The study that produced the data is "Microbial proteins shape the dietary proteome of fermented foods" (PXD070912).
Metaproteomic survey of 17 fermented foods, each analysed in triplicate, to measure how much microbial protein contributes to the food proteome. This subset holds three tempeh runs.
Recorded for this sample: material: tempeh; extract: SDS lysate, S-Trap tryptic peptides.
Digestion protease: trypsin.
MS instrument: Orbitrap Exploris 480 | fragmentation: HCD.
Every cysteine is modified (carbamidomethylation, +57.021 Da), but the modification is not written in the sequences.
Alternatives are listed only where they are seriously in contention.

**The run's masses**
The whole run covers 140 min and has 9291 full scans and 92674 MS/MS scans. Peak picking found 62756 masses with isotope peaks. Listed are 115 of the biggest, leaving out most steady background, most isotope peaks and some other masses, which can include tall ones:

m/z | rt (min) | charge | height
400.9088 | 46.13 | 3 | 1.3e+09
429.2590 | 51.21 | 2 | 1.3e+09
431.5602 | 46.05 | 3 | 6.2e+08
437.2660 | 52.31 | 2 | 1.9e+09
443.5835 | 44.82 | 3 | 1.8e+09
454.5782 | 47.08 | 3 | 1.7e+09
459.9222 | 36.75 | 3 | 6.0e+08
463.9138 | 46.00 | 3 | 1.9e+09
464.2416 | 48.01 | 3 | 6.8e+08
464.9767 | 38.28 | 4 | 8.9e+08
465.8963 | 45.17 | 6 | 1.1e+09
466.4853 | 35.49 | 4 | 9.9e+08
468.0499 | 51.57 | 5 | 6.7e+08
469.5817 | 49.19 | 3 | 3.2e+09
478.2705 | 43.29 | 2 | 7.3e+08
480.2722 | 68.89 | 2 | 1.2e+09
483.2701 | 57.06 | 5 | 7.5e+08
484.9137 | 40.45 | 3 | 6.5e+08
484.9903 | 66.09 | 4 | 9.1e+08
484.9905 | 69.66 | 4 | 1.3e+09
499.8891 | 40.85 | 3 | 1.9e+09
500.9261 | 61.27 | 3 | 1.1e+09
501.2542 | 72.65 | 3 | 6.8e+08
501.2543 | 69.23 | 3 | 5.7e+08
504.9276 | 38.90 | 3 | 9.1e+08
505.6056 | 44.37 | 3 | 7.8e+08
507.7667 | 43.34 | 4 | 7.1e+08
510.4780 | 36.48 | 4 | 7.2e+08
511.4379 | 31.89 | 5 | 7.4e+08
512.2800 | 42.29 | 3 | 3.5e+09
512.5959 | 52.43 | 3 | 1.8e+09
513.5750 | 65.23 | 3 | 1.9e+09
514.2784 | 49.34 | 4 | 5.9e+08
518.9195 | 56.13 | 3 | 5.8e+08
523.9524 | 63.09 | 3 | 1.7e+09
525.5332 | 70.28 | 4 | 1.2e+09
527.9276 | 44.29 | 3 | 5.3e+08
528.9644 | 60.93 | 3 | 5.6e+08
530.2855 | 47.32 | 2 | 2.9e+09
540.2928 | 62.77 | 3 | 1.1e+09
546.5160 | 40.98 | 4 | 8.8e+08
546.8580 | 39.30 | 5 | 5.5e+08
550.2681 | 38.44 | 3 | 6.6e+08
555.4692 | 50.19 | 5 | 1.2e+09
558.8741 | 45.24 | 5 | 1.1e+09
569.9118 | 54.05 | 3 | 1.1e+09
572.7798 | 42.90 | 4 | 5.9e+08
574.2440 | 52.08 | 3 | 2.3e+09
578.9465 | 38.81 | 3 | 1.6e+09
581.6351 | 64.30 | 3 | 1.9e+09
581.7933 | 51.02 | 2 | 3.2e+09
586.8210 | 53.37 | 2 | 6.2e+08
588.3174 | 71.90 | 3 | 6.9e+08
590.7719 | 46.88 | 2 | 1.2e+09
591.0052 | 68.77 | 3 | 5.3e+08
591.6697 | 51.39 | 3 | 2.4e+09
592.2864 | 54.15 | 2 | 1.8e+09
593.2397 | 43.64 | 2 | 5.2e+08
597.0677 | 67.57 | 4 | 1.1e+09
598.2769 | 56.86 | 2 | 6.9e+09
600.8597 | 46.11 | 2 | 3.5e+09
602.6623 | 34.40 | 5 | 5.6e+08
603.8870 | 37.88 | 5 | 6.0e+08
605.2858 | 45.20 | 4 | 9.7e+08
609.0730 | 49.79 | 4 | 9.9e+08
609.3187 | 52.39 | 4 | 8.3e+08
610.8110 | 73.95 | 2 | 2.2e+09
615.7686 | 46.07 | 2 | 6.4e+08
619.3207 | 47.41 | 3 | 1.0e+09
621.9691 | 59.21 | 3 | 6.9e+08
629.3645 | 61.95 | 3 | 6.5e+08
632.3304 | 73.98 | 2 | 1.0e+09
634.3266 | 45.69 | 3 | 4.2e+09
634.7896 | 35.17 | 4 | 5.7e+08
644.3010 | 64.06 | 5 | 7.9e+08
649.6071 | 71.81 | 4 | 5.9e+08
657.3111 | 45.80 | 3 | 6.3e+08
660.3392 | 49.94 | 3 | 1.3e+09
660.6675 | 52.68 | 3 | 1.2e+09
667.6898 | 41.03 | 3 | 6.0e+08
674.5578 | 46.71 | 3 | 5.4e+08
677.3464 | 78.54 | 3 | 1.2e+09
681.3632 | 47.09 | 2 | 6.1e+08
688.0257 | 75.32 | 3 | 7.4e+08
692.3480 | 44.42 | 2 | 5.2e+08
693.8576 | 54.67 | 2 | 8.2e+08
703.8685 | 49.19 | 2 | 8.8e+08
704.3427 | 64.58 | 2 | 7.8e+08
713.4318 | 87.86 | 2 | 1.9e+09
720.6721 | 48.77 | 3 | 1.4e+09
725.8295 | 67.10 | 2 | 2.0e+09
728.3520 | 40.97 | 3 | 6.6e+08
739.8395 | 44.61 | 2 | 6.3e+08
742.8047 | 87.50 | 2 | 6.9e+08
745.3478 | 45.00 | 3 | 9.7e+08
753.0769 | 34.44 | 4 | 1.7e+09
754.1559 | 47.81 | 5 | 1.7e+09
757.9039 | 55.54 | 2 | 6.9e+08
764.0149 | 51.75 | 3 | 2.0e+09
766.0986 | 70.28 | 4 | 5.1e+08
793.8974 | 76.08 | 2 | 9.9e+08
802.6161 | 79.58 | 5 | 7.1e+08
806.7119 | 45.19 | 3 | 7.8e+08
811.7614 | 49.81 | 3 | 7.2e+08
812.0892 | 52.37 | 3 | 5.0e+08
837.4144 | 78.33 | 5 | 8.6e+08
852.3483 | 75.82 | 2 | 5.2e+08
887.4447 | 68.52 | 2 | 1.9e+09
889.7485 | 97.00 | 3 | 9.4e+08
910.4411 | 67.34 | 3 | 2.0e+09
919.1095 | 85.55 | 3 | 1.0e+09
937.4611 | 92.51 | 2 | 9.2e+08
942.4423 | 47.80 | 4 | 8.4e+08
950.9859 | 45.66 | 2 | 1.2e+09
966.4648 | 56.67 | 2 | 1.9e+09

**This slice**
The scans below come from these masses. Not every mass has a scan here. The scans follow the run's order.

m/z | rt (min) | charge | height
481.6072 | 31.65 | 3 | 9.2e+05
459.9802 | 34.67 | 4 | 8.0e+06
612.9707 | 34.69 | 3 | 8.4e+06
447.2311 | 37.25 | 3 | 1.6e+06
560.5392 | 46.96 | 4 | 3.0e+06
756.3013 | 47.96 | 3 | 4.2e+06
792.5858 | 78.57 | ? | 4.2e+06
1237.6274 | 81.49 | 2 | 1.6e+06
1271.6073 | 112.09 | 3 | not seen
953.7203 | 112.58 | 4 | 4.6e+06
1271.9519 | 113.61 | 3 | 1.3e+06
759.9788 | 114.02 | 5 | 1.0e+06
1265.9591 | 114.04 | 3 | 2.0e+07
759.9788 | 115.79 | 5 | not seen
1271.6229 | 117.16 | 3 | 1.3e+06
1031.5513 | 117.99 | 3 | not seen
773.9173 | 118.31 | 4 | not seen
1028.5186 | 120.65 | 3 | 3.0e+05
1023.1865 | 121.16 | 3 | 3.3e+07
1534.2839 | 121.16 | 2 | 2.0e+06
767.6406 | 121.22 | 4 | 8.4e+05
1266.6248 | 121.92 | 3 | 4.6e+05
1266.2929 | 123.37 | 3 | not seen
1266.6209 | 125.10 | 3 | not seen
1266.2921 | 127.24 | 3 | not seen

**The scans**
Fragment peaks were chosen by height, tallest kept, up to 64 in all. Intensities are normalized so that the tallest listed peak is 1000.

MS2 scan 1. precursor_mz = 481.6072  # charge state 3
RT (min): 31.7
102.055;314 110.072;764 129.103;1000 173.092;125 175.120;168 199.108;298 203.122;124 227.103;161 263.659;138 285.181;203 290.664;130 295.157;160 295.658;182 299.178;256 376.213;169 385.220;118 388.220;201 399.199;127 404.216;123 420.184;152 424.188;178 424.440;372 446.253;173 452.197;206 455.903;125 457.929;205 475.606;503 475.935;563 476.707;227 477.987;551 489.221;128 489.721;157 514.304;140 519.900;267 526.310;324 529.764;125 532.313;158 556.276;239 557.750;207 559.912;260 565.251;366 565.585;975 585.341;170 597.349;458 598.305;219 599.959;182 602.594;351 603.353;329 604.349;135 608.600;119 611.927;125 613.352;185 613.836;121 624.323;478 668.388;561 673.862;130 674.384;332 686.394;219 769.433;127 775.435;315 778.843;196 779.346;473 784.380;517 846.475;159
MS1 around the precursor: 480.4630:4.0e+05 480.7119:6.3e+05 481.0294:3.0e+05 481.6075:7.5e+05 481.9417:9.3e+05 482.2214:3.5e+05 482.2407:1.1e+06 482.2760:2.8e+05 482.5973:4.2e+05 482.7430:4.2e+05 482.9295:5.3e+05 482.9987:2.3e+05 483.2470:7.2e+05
First choice: LRGQAAATAAKADKA, near certain
Explained peaks: y4 (404.216), y5 (532.313), y6 (603.353), y7 (674.384), y8 (775.435), y8^2 (388.220), y9 (846.475), b5 (526.310), b5^2 (263.659), b6 (597.349), b6^2 (299.178), b7 (668.388), b8 (769.433), b8^2 (385.220), y5-H2O (514.304), y6-H2O (585.341), b6-NH3^2 (290.664), b8-H2O^2 (376.213), prec-H2O^3 (475.606), prec-NH3^3 (475.935)

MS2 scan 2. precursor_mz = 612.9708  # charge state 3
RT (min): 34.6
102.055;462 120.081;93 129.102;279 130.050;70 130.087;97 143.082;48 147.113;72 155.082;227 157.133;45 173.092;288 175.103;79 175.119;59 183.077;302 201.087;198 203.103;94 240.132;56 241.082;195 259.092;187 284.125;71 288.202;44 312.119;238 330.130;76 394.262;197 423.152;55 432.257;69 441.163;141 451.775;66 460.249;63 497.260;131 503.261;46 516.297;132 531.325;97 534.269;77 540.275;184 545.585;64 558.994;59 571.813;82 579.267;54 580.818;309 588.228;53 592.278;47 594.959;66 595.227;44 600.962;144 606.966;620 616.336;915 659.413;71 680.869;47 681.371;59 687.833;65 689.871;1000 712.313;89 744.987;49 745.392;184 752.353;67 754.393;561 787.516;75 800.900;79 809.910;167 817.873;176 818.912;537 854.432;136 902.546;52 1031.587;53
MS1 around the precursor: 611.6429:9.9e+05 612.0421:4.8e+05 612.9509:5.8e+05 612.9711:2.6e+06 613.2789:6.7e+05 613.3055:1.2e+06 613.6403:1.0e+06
First choice: EAEEFAEEDKKVKER, near certain
Explained peaks: y1 (175.119), y3 (432.257), y4 (531.325), y6 (787.516), y6^2 (394.262), y7 (902.546), y7^2 (451.775), y8 (1031.587), y8^2 (516.297), y9^2 (580.818), y10^2 (616.336), y11^2 (689.871), y12^2 (754.393), y12^3 (503.261), y13^2 (818.912), y14^2 (854.432), b2 (201.087), b3 (330.130), y9-H2O^2 (571.813), y11-H2O^2 (680.869), y12-H2O^2 (745.392), y13-H2O^2 (809.910), b2-H2O (183.077), b3-H2O (312.119), b4-H2O (441.163), b5-H2O (588.228), a1 (102.055), a2 (173.092), prec-H2O^3 (606.966), internal-EE-H2O (241.082), internal-EE (259.092), Imm-F (120.081), y11-H2O^2 iso1 (681.371)

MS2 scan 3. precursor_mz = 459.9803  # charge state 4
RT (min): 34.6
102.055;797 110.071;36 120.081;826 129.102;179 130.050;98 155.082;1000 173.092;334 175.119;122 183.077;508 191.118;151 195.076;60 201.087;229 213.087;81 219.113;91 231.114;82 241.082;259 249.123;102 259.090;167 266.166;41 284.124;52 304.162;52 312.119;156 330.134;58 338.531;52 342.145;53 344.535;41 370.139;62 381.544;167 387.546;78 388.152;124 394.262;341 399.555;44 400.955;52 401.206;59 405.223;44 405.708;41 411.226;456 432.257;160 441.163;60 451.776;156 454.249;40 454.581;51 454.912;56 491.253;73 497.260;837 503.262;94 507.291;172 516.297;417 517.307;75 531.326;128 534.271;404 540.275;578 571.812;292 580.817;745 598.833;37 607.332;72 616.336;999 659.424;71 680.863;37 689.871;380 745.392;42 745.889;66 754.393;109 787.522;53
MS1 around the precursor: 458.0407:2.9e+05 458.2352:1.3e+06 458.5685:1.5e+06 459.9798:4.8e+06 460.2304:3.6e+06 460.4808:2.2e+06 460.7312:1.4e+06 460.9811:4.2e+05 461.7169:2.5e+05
Same neutral mass as scan 2, in a different charge state and at about the same time. The peaks in common include scan 2's y6^2, y7^2, y8^2, y9^2, y10^2, y11^2, y12^2 and y12^3.
First choice: EAEEFAEEDKKVKER, near certain
Explained peaks: y1 (175.119), y2 (304.162), y3 (432.257), y4 (531.326), y4^2 (266.166), y5 (659.424), y6 (787.522), y6^2 (394.262), y7^2 (451.776), y8^2 (516.297), y8^3 (344.535), y9^2 (580.817), y9^3 (387.546), y10^2 (616.336), y10^3 (411.226), y11^2 (689.871), y12^2 (754.393), y12^3 (503.262), b2 (201.087), b3 (330.134), y8-H2O^2 (507.291), y9-H2O^2 (571.812), y10-H2O^2 (607.332), y11-H2O^2 (680.863), y12-H2O^2 (745.392), b2-H2O (183.077), b3-H2O (312.119), b4-H2O (441.163), a1 (102.055), a2 (173.092), internal-FA-CO (191.118), internal-FA (219.113), internal-EE-H2O (241.082), internal-EE (259.090), Imm-F (120.081), y12-H2O^2 iso1 (745.889)

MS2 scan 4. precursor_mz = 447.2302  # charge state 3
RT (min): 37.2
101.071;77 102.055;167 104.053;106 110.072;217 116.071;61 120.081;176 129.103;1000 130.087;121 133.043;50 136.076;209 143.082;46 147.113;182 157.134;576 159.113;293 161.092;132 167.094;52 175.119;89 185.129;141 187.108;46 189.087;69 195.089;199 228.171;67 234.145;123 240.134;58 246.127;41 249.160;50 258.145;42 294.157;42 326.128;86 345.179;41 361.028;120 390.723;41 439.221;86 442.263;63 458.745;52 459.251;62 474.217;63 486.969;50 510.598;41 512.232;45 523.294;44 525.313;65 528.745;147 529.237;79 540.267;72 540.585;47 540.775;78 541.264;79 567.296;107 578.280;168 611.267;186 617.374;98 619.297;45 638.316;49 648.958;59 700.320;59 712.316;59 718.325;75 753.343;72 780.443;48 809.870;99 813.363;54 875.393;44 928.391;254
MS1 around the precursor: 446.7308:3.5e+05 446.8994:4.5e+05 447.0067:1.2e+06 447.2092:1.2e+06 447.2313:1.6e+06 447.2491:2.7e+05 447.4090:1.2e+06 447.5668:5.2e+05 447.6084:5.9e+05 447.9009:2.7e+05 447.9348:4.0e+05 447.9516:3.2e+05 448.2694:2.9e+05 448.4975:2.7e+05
First choice: AIVKDTTGDYEK, near certain
Explained peaks: y1 (147.113), y3 (439.221), y5 (611.267), y6 (712.316), y7 (813.363), y8 (928.391), y9^2 (528.745), y10^2 (578.280), b2 (185.129), y1-H2O (129.103), y1-NH3 (130.087), y2-H2O (258.145), a2 (157.134), internal-KDT (345.179), Imm-E (102.055), Imm-Y (136.076)

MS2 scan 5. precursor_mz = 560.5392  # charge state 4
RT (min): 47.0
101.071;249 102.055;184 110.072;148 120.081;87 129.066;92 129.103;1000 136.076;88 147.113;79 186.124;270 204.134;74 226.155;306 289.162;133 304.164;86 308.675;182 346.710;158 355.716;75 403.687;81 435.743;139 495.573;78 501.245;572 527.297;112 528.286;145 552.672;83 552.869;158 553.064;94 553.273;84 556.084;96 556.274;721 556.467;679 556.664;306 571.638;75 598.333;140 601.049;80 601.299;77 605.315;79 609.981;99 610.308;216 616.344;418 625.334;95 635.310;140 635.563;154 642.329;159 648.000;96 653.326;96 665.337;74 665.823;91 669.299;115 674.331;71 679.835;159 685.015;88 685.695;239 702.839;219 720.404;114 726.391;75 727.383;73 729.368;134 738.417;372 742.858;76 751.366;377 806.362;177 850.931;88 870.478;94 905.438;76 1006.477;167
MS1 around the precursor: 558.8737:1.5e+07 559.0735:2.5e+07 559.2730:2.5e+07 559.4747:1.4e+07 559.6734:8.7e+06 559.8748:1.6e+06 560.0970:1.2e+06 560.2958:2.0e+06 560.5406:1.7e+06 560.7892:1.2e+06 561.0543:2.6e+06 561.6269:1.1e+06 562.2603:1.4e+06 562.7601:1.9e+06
First choice: SGTGPKPIPGQNVTVHCTGFGK, near certain
Explained peaks: y1 (147.113), y2 (204.134), y6 (669.299), y7 (806.362), y7^2 (403.687), y8 (905.438), y9 (1006.477), y10^2 (553.273), y11^2 (610.308), y12^2 (674.331), y13^2 (702.839), y14^2 (751.366), y14^3 (501.245), y19^3 (665.337), b6 (528.286), b7 (625.334), b8 (738.417), y1-H2O (129.103), y2-H2O (186.124), y11-H2O^2 (601.299), y12-NH3^2 (665.823), y14-NH3^2 (742.858), b7-H2O^2 (304.164), b8-H2O (720.404), prec-NH3^4 (556.274), Imm-Q (101.071), Imm-H (110.072), Imm-F (120.081)

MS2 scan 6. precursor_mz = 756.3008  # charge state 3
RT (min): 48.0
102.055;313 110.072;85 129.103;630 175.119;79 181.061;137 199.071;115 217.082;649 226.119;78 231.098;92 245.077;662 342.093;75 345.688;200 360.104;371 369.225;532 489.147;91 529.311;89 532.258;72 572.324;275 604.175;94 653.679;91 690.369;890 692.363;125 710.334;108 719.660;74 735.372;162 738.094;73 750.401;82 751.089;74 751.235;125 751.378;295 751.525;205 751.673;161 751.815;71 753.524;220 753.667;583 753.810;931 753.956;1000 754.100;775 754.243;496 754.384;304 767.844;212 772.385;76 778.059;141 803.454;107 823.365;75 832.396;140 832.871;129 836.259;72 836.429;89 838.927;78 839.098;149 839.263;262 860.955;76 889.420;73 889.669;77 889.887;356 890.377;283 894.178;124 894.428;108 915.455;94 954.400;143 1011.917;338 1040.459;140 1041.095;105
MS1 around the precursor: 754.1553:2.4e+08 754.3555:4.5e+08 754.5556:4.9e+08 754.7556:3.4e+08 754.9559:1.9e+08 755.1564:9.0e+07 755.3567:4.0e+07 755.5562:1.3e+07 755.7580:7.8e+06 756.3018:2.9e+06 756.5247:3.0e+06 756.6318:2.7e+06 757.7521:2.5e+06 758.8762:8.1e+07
First choice: DEDEDEDDEDEQIPSHPPR, near certain
Explained peaks: y1 (175.119), y3 (369.225), y6 (690.369), y6^2 (345.688), y7 (803.454), y12^2 (710.334), y13^2 (767.844), y16^2 (954.400), y17^2 (1011.917), b2 (245.077), b3 (360.104), b4 (489.147), b5 (604.175), y14-H2O^2 (823.365), b3-H2O (342.093), a2 (217.082), Imm-E (102.055), Imm-H (110.072)

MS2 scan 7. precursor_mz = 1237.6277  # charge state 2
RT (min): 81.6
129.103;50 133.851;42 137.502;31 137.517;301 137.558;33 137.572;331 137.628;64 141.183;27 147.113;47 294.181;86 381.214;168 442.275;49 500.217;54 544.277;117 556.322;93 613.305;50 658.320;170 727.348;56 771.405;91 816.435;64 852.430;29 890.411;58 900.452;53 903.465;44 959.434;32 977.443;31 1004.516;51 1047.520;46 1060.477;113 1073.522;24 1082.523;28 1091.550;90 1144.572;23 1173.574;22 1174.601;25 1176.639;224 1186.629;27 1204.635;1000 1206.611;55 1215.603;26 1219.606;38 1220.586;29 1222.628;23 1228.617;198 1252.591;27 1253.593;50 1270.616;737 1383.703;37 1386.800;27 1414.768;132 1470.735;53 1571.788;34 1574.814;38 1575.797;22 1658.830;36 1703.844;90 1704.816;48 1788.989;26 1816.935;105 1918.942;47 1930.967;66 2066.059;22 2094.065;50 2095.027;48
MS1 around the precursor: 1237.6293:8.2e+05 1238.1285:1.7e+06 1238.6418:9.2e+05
First choice: VSVRNPYSTSIPICEINYSFK, near certain
Explained peaks: y1 (147.113), y2 (294.181), y3 (381.214), y4 (544.277), y5 (658.320), y6 (771.405), y7 (900.452), y8 (1060.477), y9 (1173.574), y10 (1270.616), y11 (1383.703), y12 (1470.735), y13 (1571.788), y14 (1658.830), y16 (1918.942), y19^2 (1144.572), b4 (442.275), b5 (556.322), b7 (816.435), b8 (903.465), b9 (1004.516), b10 (1091.550), b11 (1204.635), b13 (1414.768), b14 (1574.814), b15 (1703.844), b15^2 (852.430), b16 (1816.935), b17 (1930.967), b18^2 (1047.520), y1-H2O (129.103), y10-H2O (1252.591), y10-NH3 (1253.593), y12-NH3^2 (727.348), b11-H2O (1186.629), b19-NH3^2 (1082.523), a11 (1176.639), prec-H2O^2 (1228.617), internal-PICE (500.217), internal-PICEI (613.305)

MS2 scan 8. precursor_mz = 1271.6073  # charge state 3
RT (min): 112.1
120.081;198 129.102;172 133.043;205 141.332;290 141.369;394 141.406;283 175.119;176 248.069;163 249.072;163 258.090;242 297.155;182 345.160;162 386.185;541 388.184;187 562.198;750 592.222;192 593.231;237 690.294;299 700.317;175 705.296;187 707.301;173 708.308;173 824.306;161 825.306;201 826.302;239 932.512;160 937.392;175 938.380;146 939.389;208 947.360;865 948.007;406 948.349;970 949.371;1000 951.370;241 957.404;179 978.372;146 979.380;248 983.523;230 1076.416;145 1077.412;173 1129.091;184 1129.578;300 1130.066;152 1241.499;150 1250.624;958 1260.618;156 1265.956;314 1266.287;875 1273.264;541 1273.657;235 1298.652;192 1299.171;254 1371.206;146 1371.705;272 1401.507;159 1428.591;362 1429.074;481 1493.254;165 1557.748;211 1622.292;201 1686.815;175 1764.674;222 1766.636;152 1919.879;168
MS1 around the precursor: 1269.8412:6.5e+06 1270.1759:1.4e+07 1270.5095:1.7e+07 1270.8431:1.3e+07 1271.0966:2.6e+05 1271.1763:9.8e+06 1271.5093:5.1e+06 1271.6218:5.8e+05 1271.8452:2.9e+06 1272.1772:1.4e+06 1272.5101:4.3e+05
First choice: no reliable match

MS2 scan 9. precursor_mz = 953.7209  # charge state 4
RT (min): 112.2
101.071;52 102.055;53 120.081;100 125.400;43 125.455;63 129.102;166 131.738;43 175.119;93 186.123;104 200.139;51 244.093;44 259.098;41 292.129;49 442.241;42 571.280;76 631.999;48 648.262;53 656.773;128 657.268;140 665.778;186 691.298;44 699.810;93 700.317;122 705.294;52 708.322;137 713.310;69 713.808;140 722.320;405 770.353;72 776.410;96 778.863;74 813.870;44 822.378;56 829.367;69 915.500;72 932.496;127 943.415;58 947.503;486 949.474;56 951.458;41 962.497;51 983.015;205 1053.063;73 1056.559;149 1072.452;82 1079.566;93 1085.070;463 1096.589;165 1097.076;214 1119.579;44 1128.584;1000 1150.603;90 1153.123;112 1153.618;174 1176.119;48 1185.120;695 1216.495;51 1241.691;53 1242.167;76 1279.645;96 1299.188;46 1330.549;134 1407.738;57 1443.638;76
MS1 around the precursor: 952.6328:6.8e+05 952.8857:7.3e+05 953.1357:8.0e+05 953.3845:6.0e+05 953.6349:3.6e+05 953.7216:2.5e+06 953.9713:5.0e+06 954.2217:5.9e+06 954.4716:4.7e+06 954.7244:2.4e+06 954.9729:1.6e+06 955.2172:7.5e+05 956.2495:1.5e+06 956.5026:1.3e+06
First choice: GKQQEEENEGSNILSGFAPEFLKEAFGVNM[+15.9949]QIVR, near certain
Explained peaks: y1 (175.119), y6 (776.410), y8 (932.496), y9 (1079.566), y10 (1150.603), y11 (1279.645), y12 (1407.738), y16^2 (947.503), y16^3 (631.999), y17^2 (983.015), y18^2 (1056.559), y19^2 (1085.070), y20^2 (1128.584), y21^2 (1185.120), b2 (186.123), b4 (442.241), b5 (571.280), b7 (829.367), b8 (943.415), b9 (1072.452), b11 (1216.495), b12 (1330.549), b12^2 (665.778), b13 (1443.638), b13^2 (722.320), b14^2 (778.863), b15^2 (822.378), y16-CH4SO^2 (915.500), y19-CH4SO^2 (1053.063), y20-H2O^2 (1119.579), y21-CH4SO^2 (1153.123), y21-H2O^2 (1176.119), b12-H2O^2 (656.773), b12-NH3^2 (657.268), b13-H2O^2 (713.310), b13-NH3^2 (713.808), b14-NH3^2 (770.353), b15-NH3^2 (813.870), internal-EN (244.093), internal-SGF (292.129), Imm-Q (101.071), Imm-E (102.055), Imm-F (120.081), y21-CH4SO^2 iso1 (1153.618)

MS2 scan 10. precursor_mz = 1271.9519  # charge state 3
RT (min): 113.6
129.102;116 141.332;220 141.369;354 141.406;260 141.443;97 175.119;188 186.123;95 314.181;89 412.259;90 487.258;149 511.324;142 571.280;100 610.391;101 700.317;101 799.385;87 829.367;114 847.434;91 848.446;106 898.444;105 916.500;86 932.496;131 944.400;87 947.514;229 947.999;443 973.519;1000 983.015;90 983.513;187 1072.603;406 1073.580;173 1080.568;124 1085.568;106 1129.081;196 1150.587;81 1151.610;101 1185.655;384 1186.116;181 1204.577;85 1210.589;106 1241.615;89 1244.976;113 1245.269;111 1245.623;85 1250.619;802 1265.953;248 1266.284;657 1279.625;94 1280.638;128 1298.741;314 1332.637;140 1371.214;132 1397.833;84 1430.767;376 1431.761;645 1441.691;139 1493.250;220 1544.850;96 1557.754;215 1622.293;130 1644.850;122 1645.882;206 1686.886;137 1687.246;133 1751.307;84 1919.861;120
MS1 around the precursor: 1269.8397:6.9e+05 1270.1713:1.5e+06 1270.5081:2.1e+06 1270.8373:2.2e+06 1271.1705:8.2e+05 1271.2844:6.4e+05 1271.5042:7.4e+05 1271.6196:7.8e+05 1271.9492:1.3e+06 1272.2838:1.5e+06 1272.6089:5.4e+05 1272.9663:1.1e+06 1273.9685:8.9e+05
Relative to scan 9, this peptide measures about 1.98 Da heavier. Recurring here: that scan's b2, b5, b7 and y1.
First choice: GKQQEEEN[+0.9840]EGSNILSGFAPEFLKEAFGVN[+0.9840]M[+15.9949]QIVR, toss-up; alternatively GKQQEEEN[+0.9840]EGSNILSGFAPEFLKEAFGVNM[+15.9949]Q[+0.9840]IVR, long shot
The site of the modification is ambiguous.
Explained peaks, taking the likeliest candidate: y1 (175.119), y9 (1080.568), y10 (1151.610), y11 (1280.638), y16^2 (947.999), y17^2 (983.513), y19^2 (1085.568), y20^2 (1129.081), y25^2 (1371.214), y27^2 (1493.250), y28^2 (1557.754), y29^2 (1622.293), b2 (186.123), b3 (314.181), b5 (571.280), b6 (700.317), b7 (829.367), b8 (944.400), b18 (1919.861), prec-CH4SO^3 (1250.619), prec-H2O^3 (1265.953), prec-NH3^3 (1266.284), internal-PEFL (487.258)

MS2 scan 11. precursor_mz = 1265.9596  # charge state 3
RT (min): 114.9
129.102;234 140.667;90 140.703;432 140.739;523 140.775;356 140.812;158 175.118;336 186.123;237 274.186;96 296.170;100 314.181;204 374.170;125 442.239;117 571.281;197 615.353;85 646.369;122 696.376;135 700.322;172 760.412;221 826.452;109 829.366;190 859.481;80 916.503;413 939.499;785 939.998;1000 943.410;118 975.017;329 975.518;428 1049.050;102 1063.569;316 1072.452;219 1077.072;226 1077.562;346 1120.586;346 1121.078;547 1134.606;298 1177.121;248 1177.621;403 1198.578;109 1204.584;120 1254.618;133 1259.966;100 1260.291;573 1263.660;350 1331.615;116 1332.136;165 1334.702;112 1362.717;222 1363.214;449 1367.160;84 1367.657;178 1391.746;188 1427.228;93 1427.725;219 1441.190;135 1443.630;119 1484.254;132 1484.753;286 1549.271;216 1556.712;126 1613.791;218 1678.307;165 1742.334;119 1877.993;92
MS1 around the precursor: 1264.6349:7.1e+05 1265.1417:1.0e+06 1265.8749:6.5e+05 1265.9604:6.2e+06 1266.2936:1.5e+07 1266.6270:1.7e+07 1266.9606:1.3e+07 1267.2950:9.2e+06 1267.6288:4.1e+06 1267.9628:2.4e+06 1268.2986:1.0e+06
Against scan 9, the neutral mass is about 16.00 Da lighter. The peaks in common include scan 9's b2, b4, b5, b7, b8, b9, b13 and y1. Moved by the same mass: that scan's y6 to 760.412, y8 to 916.503, y9 to 1063.569, y10 to 1134.606, y11 to 1263.660.
First choice: GKQQEEENEGSNILSGFAPEFLKEAFGVNMQIVR, near certain
Explained peaks: y1 (175.118), y2 (274.186), y5 (646.369), y6 (760.412), y7 (859.481), y8 (916.503), y9 (1063.569), y10 (1134.606), y11 (1263.660), y12 (1391.746), y12^2 (696.376), y14^2 (826.452), y16 (1877.993), y16^2 (939.499), y17^2 (975.017), y19^2 (1077.072), y20^2 (1120.586), y21^2 (1177.121), y25^2 (1362.717), y26^2 (1427.228), y27^2 (1484.254), b2 (186.123), b3 (314.181), b4 (442.239), b5 (571.281), b6 (700.322), b7 (829.366), b8 (943.410), b9 (1072.452), b13 (1443.630), b14 (1556.712), b25^2 (1367.160), b3-H2O (296.170), prec-H2O^3 (1259.966), prec-NH3^3 (1260.291), internal-PEF (374.170), internal-PEFLK (615.353), y16^2 iso1 (939.998), y17^2 iso1 (975.518), y20^2 iso1 (1121.078), y21^2 iso1 (1177.621), y25^2 iso1 (1363.214), b25^2 iso1 (1367.657), y26^2 iso1 (1427.725), y27^2 iso1 (1484.753)

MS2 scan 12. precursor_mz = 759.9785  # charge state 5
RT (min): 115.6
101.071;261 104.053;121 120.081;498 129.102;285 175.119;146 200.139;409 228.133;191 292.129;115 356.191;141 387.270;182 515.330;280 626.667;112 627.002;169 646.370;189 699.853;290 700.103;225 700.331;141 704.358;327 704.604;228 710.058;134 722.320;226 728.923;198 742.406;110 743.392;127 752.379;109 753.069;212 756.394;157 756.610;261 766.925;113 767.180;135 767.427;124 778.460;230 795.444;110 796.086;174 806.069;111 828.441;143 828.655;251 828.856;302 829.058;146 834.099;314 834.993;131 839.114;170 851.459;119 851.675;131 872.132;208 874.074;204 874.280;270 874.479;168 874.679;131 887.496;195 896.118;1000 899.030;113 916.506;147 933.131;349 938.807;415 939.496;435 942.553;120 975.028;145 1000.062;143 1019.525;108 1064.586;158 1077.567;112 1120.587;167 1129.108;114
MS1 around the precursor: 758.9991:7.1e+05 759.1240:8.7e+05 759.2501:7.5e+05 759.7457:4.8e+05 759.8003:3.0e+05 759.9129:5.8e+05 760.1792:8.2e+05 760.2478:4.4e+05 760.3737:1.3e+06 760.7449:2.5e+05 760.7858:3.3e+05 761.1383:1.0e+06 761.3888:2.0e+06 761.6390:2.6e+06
The same neutral mass as scan 11, at another charge. Shared peaks include that scan's b6, y1, y5, y8, y16^2, y17^2 and y20^2.
First choice: GKQQEEENEGSNILSGFAPEFLKEAFGVNMQIVR, very likely
Explained peaks: y1 (175.119), y3 (387.270), y4 (515.330), y5 (646.370), y8 (916.506), y16^2 (939.496), y16^3 (626.667), y17^2 (975.028), y20^2 (1120.587), b6 (700.331), b13^2 (722.320), y6-NH3 (743.392), internal-SGF (292.129), Imm-Q (101.071), Imm-M (104.053), Imm-F (120.081), y16^3 iso1 (627.002)

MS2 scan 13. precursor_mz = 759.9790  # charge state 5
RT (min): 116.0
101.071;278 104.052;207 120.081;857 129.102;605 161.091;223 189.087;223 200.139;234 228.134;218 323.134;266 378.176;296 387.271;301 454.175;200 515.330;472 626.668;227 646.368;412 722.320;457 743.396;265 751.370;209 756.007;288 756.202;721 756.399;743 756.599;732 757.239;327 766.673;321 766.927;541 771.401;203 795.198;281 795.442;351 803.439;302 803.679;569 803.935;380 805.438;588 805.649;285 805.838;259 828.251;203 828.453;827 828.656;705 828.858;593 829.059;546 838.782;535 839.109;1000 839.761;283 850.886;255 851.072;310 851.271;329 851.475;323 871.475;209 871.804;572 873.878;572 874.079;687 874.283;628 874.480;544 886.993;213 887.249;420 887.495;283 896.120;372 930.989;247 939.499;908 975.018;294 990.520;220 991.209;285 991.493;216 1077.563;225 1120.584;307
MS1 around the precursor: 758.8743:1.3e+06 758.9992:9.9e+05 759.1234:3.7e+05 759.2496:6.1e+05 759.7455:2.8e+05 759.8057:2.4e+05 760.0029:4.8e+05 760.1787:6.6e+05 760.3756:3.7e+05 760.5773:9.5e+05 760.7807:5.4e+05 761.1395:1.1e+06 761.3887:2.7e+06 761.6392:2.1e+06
The same neutral mass as scan 11, in a different charge state. Recurring here: that scan's y5, y16^2, y17^2 and y20^2.
First choice: GKQQEEENEGSNILSGFAPEFLKEAFGVNMQIVR, toss-up
Explained peaks: y3 (387.271), y4 (515.330), y5 (646.368), y16^2 (939.499), y16^3 (626.668), y17^2 (975.018), y20^2 (1120.584), b13^2 (722.320), b16^2 (850.886), y16-NH3^2 (930.989), Imm-Q (101.071), Imm-M (104.052), Imm-F (120.081)

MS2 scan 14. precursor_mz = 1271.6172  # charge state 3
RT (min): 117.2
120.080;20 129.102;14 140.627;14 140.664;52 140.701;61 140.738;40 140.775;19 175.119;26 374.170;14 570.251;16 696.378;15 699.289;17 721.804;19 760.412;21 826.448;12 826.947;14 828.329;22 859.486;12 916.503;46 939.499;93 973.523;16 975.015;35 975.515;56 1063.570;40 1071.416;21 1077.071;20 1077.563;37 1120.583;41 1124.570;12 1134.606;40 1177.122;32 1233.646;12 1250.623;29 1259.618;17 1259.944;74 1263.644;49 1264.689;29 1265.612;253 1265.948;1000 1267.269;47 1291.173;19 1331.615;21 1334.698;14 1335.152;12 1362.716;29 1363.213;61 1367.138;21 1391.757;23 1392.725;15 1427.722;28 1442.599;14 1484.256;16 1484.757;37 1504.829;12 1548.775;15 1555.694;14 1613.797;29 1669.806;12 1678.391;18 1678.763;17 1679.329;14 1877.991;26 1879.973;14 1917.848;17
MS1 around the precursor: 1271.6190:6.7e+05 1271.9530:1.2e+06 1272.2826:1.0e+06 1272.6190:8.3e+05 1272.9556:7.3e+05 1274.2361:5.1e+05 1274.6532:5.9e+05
First choice: no peptide assigned

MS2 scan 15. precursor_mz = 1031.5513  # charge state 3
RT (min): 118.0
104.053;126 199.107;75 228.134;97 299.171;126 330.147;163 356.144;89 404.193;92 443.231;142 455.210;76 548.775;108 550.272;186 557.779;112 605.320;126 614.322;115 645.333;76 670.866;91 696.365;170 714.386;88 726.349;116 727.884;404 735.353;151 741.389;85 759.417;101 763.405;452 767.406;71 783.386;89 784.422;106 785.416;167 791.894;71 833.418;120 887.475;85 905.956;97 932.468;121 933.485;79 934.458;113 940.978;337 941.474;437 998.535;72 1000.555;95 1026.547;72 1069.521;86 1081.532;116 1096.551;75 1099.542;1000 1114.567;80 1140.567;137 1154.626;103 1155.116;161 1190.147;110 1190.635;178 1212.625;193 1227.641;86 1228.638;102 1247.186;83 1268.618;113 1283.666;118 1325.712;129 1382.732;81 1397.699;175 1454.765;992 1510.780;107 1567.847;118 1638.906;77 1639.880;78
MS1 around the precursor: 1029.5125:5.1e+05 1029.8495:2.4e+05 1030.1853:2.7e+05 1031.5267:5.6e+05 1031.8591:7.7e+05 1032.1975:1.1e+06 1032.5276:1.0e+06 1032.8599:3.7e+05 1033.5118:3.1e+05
First choice: TPMIGTLAGANSLLNALPEEVIQHTFNLK, very likely
Explained peaks: y6 (759.417), y7 (887.475), y8 (1000.555), y12^2 (727.884), y13 (1567.847), y13^2 (784.422), y21^2 (1154.626), y22^2 (1190.147), y25^2 (1325.712), b2 (199.107), b3 (330.147), b4 (443.231), b7 (714.386), b8 (785.416), b12 (1114.567), b13 (1227.641), b15 (1454.765), b17 (1638.906), y5-NH3 (605.320), b7-H2O (696.365), b8-H2O (767.406), b12-H2O (1096.551), internal-LNA (299.171), internal-PEE (356.144), internal-PEEV (455.210), Imm-M (104.053), b13 iso1 (1228.638)

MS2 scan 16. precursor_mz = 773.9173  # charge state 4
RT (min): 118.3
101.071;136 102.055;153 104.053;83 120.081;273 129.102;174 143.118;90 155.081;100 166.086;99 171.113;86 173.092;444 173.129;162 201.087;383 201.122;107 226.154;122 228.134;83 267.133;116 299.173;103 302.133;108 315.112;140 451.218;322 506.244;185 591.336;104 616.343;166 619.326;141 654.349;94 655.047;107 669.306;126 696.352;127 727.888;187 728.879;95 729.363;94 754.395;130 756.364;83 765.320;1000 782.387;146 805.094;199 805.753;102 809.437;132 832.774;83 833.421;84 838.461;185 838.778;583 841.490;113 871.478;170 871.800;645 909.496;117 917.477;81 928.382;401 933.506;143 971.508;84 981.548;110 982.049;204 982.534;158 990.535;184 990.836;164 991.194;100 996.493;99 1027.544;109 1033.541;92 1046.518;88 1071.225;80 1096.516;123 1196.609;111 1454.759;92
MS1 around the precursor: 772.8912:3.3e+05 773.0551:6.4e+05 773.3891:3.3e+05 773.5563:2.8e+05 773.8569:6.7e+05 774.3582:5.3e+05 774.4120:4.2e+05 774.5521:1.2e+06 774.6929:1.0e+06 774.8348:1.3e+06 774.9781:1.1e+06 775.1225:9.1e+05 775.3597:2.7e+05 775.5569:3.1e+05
First choice: TPMIGTLAGANSLLNALPEEVIQHTFNLK, long shot
Explained peaks: y12^2 (727.888), y16^2 (933.506), b11 (1027.544), b15 (1454.759), y1-H2O (129.102), y8-H2O (982.534), y17-NH3^2 (981.548), a2 (171.113), Imm-Q (101.071), Imm-E (102.055), Imm-M (104.053), Imm-F (120.081), y17-NH3^2 iso1 (982.049)

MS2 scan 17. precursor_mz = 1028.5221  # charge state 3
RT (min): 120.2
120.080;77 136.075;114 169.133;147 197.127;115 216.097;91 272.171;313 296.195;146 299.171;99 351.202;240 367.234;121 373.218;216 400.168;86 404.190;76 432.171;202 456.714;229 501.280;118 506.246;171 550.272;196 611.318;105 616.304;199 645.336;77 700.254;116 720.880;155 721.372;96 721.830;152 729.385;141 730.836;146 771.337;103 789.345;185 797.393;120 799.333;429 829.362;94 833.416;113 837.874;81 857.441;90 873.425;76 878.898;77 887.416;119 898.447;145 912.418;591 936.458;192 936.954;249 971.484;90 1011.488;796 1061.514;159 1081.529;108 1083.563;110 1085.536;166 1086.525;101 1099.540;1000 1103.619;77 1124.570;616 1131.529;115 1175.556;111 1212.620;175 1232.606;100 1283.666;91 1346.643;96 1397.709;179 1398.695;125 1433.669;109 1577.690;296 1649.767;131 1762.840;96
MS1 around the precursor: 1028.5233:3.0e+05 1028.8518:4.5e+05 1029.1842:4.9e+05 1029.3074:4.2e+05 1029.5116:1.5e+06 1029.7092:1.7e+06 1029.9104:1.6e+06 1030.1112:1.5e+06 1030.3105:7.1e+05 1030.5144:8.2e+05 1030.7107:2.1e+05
First choice: TNDTPM[+15.9949]IGTLAGANSLLNALPEEVIQHTF, likely; alternatively TNDTP[+15.9949]MIGTLAGANSLLNALPEEVIQHTF, long shot
The site of the modification is ambiguous.
Explained peaks, taking the likeliest candidate: y3 (404.190), y5 (645.336), y9 (1099.540), y9^2 (550.272), y10 (1212.620), y11 (1283.666), y12 (1397.709), b2 (216.097), b4 (432.171), b7 (789.345), b11 (1131.529), y9-H2O (1081.529), b7-H2O (771.337), internal-LNA (299.171), Imm-F (120.080)

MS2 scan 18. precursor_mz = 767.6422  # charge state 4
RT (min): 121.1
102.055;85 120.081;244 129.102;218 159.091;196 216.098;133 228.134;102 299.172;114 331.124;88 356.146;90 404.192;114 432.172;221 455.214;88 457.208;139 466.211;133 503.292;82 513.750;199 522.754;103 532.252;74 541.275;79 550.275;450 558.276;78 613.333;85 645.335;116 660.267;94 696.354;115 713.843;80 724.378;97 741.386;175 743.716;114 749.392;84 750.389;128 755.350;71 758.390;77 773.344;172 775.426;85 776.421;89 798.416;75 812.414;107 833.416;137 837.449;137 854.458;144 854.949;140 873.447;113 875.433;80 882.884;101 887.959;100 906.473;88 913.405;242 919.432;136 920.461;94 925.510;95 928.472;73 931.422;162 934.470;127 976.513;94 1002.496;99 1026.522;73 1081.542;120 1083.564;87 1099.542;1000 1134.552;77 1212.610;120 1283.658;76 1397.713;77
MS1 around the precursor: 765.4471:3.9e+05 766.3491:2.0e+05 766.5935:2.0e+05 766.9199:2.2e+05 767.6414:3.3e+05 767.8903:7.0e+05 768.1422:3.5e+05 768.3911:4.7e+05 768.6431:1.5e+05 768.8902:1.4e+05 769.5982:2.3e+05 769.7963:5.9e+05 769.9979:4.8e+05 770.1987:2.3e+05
First choice: TNDTPMIGTLAGANSLLNALPEEVIQHTF, near certain
Explained peaks: y3 (404.192), y4 (532.252), y5 (645.335), y7 (873.447), y8 (1002.496), y9 (1099.542), y9^2 (550.275), y10 (1212.610), y11 (1283.658), y12 (1397.713), b2 (216.098), b3 (331.124), b4 (432.172), b6 (660.267), b7 (773.344), b9 (931.422), y9-H2O (1081.542), y9-H2O^2 (541.275), b7-H2O (755.350), b9-H2O (913.405), internal-LN (228.134), internal-LNA (299.172), internal-PEE (356.146), internal-PEEV (455.214), internal-PMIGTL (613.333), internal-PEEVIQ (696.354), Imm-E (102.055), Imm-F (120.081)

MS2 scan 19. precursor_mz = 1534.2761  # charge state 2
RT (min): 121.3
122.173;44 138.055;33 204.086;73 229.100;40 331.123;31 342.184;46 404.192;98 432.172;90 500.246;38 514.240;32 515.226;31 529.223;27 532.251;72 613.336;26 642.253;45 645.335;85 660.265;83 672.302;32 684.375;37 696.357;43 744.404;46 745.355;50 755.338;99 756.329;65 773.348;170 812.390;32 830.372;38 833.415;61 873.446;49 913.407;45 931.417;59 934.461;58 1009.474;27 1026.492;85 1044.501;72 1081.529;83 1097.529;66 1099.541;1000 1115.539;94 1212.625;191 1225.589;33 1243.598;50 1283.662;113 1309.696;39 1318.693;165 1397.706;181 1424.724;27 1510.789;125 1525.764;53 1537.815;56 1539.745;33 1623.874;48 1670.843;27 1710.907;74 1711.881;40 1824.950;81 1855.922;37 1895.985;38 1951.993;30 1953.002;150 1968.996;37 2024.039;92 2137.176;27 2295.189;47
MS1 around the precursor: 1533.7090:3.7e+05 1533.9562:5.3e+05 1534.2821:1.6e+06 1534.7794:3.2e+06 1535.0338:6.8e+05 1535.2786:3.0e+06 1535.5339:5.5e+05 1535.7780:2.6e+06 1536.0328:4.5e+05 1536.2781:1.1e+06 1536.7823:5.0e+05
The same neutral mass as scan 18, in a different charge state and at about the same time. Shared peaks include that scan's y3, y4, y5, y7, y9, y10, y11 and y12.
First choice: TNDTPMIGTLAGANSLLNALPEEVIQHTF, near certain
Explained peaks: y3 (404.192), y4 (532.251), y5 (645.335), y6 (744.404), y7 (873.446), y9 (1099.541), y10 (1212.625), y11 (1283.662), y12 (1397.706), y13 (1510.789), y14 (1623.874), y15 (1710.907), y16 (1824.950), y17 (1895.985), y18 (1953.002), y19 (2024.039), y22 (2295.189), y25^2 (1318.693), b3 (331.123), b4 (432.172), b5 (529.223), b6 (660.265), b7 (773.348), b8 (830.372), b9 (931.417), b10 (1044.501), b11 (1115.539), b13 (1243.598), b17 (1670.843), b19 (1855.922), b20 (1968.996), y4-H2O (514.240), y4-NH3 (515.226), y9-H2O (1081.529), y25-H2O^2 (1309.696), b6-H2O (642.253), b7-H2O (755.338), b7-NH3 (756.329), b9-H2O (913.407), b10-H2O (1026.492), b11-H2O (1097.529), b13-H2O (1225.589), b16-H2O (1539.745), b20-NH3 (1951.993), a7 (745.355), prec-NH3^2 (1525.764), internal-PM (229.100), internal-PMI (342.184), internal-PMIGTL (613.336), internal-PEEVIQ (696.357)

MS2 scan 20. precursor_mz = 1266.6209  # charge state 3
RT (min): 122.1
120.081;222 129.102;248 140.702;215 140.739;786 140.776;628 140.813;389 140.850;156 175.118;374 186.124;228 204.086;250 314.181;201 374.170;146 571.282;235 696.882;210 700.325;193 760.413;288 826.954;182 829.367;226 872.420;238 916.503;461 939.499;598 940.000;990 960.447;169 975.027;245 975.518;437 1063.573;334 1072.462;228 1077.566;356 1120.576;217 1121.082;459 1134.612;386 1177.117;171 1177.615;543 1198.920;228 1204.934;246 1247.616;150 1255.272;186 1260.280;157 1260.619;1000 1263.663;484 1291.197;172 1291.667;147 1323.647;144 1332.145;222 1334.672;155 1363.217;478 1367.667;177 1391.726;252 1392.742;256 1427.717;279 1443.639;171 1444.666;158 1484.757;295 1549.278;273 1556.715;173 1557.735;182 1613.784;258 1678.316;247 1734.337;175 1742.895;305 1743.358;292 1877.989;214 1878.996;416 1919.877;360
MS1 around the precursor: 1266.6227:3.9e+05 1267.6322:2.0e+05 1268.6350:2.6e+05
First choice: GKQQEEENEGSNILSGFAPEFLKEAFGVN[+0.9840]MQIVR as its M+1 isotope, very likely
Explained peaks: y1 (175.118), y12 (1392.742), y12^2 (696.882), y14^2 (826.954), y16 (1878.996), y16^2 (940.000), y17^2 (975.518), y19^2 (1077.566), y20^2 (1121.082), y21^2 (1177.615), y23^2 (1291.197), y24^2 (1334.672), y25^2 (1363.217), y26^2 (1427.717), y27^2 (1484.757), y28^2 (1549.278), y29^2 (1613.784), y30^2 (1678.316), b2 (186.124), b3 (314.181), b5 (571.282), b6 (700.325), b7 (829.367), b9 (1072.462), b13 (1443.639), b14 (1556.715), y11-NH3 (1247.616), prec-H2O^3 (1260.280), prec-NH3^3 (1260.619), internal-PEF (374.170), Imm-F (120.081)

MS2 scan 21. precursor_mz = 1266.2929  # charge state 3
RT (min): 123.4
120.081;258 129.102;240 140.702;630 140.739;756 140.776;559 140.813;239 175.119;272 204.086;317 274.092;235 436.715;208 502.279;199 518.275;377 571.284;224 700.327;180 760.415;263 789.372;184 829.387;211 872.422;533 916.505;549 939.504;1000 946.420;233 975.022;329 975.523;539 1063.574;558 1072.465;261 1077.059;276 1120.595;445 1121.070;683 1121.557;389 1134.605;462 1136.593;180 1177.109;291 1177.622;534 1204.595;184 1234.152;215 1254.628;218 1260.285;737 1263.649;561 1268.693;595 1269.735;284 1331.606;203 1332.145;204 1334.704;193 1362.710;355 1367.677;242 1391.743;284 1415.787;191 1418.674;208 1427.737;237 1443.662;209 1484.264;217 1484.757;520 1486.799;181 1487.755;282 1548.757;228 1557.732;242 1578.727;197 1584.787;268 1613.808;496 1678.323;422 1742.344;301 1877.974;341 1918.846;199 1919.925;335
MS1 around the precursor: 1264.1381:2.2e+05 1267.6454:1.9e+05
First choice: GKQQEEENEGSN[+0.9840]ILSGFAPEFLKEAFGVNMQIVR, long shot; alternatively GKQQEEENEGSNILSGFAPEFLKEAFGVNMQIVR as its M+1 isotope, long shot
Either deamidation, or the instrument picked a heavier isotope.
Explained peaks, taking the likeliest candidate: y1 (175.119), y6 (760.415), y8 (916.505), y9 (1063.574), y10 (1134.605), y11 (1263.649), y12 (1391.743), y16 (1877.974), y16^2 (939.504), y17^2 (975.022), y19^2 (1077.059), y20^2 (1120.595), y21^2 (1177.109), y24^2 (1334.704), y26^2 (1427.737), y27^2 (1484.757), y29^2 (1613.808), y30^2 (1678.323), y31^2 (1742.344), b5 (571.284), b6 (700.327), b9 (1072.465), b14 (1557.732), b24^2 (1332.145), y13-H2O (1486.799), prec-H2O^3 (1260.285), Imm-F (120.081), y17^2 iso1 (975.523)

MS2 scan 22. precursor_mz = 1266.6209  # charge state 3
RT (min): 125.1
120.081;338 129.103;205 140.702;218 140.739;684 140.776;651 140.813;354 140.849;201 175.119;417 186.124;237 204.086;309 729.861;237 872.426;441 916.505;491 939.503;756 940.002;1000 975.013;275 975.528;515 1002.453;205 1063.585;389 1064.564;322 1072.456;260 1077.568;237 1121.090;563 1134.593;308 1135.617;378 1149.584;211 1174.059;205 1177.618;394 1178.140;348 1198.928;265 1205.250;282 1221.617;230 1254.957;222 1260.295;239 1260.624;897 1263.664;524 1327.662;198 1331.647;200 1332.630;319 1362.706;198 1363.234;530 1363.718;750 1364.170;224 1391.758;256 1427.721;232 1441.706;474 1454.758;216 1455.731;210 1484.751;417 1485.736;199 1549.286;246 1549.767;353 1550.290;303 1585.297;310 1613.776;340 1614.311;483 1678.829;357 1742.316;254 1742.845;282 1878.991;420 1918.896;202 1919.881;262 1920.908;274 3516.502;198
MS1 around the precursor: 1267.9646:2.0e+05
First choice: no confident match

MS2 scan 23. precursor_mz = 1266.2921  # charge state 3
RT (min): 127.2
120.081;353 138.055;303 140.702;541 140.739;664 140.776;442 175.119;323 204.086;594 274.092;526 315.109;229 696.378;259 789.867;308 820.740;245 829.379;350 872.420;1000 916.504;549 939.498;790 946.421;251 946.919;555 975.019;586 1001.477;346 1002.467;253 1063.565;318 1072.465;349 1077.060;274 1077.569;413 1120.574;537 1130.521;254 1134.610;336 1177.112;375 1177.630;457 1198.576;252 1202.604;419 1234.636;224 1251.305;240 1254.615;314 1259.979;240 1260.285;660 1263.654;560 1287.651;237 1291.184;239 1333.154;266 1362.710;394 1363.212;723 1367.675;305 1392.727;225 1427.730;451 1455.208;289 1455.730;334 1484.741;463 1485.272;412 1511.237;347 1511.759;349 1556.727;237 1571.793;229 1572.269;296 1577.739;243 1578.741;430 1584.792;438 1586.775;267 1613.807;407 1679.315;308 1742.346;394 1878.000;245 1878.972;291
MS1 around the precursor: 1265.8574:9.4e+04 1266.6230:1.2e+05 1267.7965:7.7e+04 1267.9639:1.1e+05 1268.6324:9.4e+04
Relative to scan 11, this peptide measures about 1.00 Da heavier. Shared peaks include that scan's y11, y12^2, y16, y16^2, y17^2, y19^2, y20^2 and y21^2. Shifted by that mass, divided by the ion's charge: scan 11's y25^2 to 1363.212, y26^2 to 1427.730, y27^2 to 1484.741.
First choice: GKQQEEENEGSN[+0.9840]ILSGFAPEFLKEAFGVNMQIVR, very likely
Explained peaks: y1 (175.119), y8 (916.504), y9 (1063.565), y10 (1134.610), y11 (1263.654), y12^2 (696.378), y16 (1878.000), y16^2 (939.498), y17^2 (975.019), y19^2 (1077.060), y20^2 (1120.574), y21^2 (1177.112), y23^2 (1291.184), y25^2 (1363.212), y26^2 (1427.730), y27^2 (1484.741), y29^2 (1613.807), y31^2 (1742.346), b7 (829.379), b9 (1072.465), prec-H2O^3 (1260.285), Imm-F (120.081), y19^2 iso1 (1077.569)

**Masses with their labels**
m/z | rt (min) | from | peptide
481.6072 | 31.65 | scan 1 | LRGQAAATAAKADKA
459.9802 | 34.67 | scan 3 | EAEEFAEEDKKVKER
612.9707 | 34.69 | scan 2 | EAEEFAEEDKKVKER
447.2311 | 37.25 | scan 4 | AIVKDTTGDYEK
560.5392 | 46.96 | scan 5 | SGTGPKPIPGQNVTVHCTGFGK
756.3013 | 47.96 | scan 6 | DEDEDEDDEDEQIPSHPPR
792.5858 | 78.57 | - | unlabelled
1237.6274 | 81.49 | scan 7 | VSVRNPYSTSIPICEINYSFK
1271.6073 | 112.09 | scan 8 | unlabelled
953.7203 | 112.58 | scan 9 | GKQQEEENEGSNILSGFAPEFLKEAFGVNM[+15.9949]QIVR
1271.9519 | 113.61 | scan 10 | GKQQEEEN[+0.9840]EGSNILSGFAPEFLKEAFGVN[+0.9840]M[+15.9949]QIVR (site uncertain)
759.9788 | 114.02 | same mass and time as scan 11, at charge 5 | GKQQEEENEGSNILSGFAPEFLKEAFGVNMQIVR
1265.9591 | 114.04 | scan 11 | GKQQEEENEGSNILSGFAPEFLKEAFGVNMQIVR
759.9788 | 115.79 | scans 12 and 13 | GKQQEEENEGSNILSGFAPEFLKEAFGVNMQIVR
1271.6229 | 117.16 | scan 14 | unlabelled
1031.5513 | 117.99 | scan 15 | TPMIGTLAGANSLLNALPEEVIQHTFNLK
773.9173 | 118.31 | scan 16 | TPMIGTLAGANSLLNALPEEVIQHTFNLK (only a guess)
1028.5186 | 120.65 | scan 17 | TNDTPM[+15.9949]IGTLAGANSLLNALPEEVIQHTF (site uncertain)
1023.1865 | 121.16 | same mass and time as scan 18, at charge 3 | TNDTPMIGTLAGANSLLNALPEEVIQHTF
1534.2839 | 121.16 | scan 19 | TNDTPMIGTLAGANSLLNALPEEVIQHTF
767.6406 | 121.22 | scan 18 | TNDTPMIGTLAGANSLLNALPEEVIQHTF
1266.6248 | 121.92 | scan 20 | GKQQEEENEGSNILSGFAPEFLKEAFGVN[+0.9840]MQIVR as its M+1 isotope
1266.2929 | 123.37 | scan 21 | GKQQEEENEGSN[+0.9840]ILSGFAPEFLKEAFGVNMQIVR (only a guess)
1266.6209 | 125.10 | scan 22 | unlabelled
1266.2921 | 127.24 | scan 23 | GKQQEEENEGSN[+0.9840]ILSGFAPEFLKEAFGVNMQIVR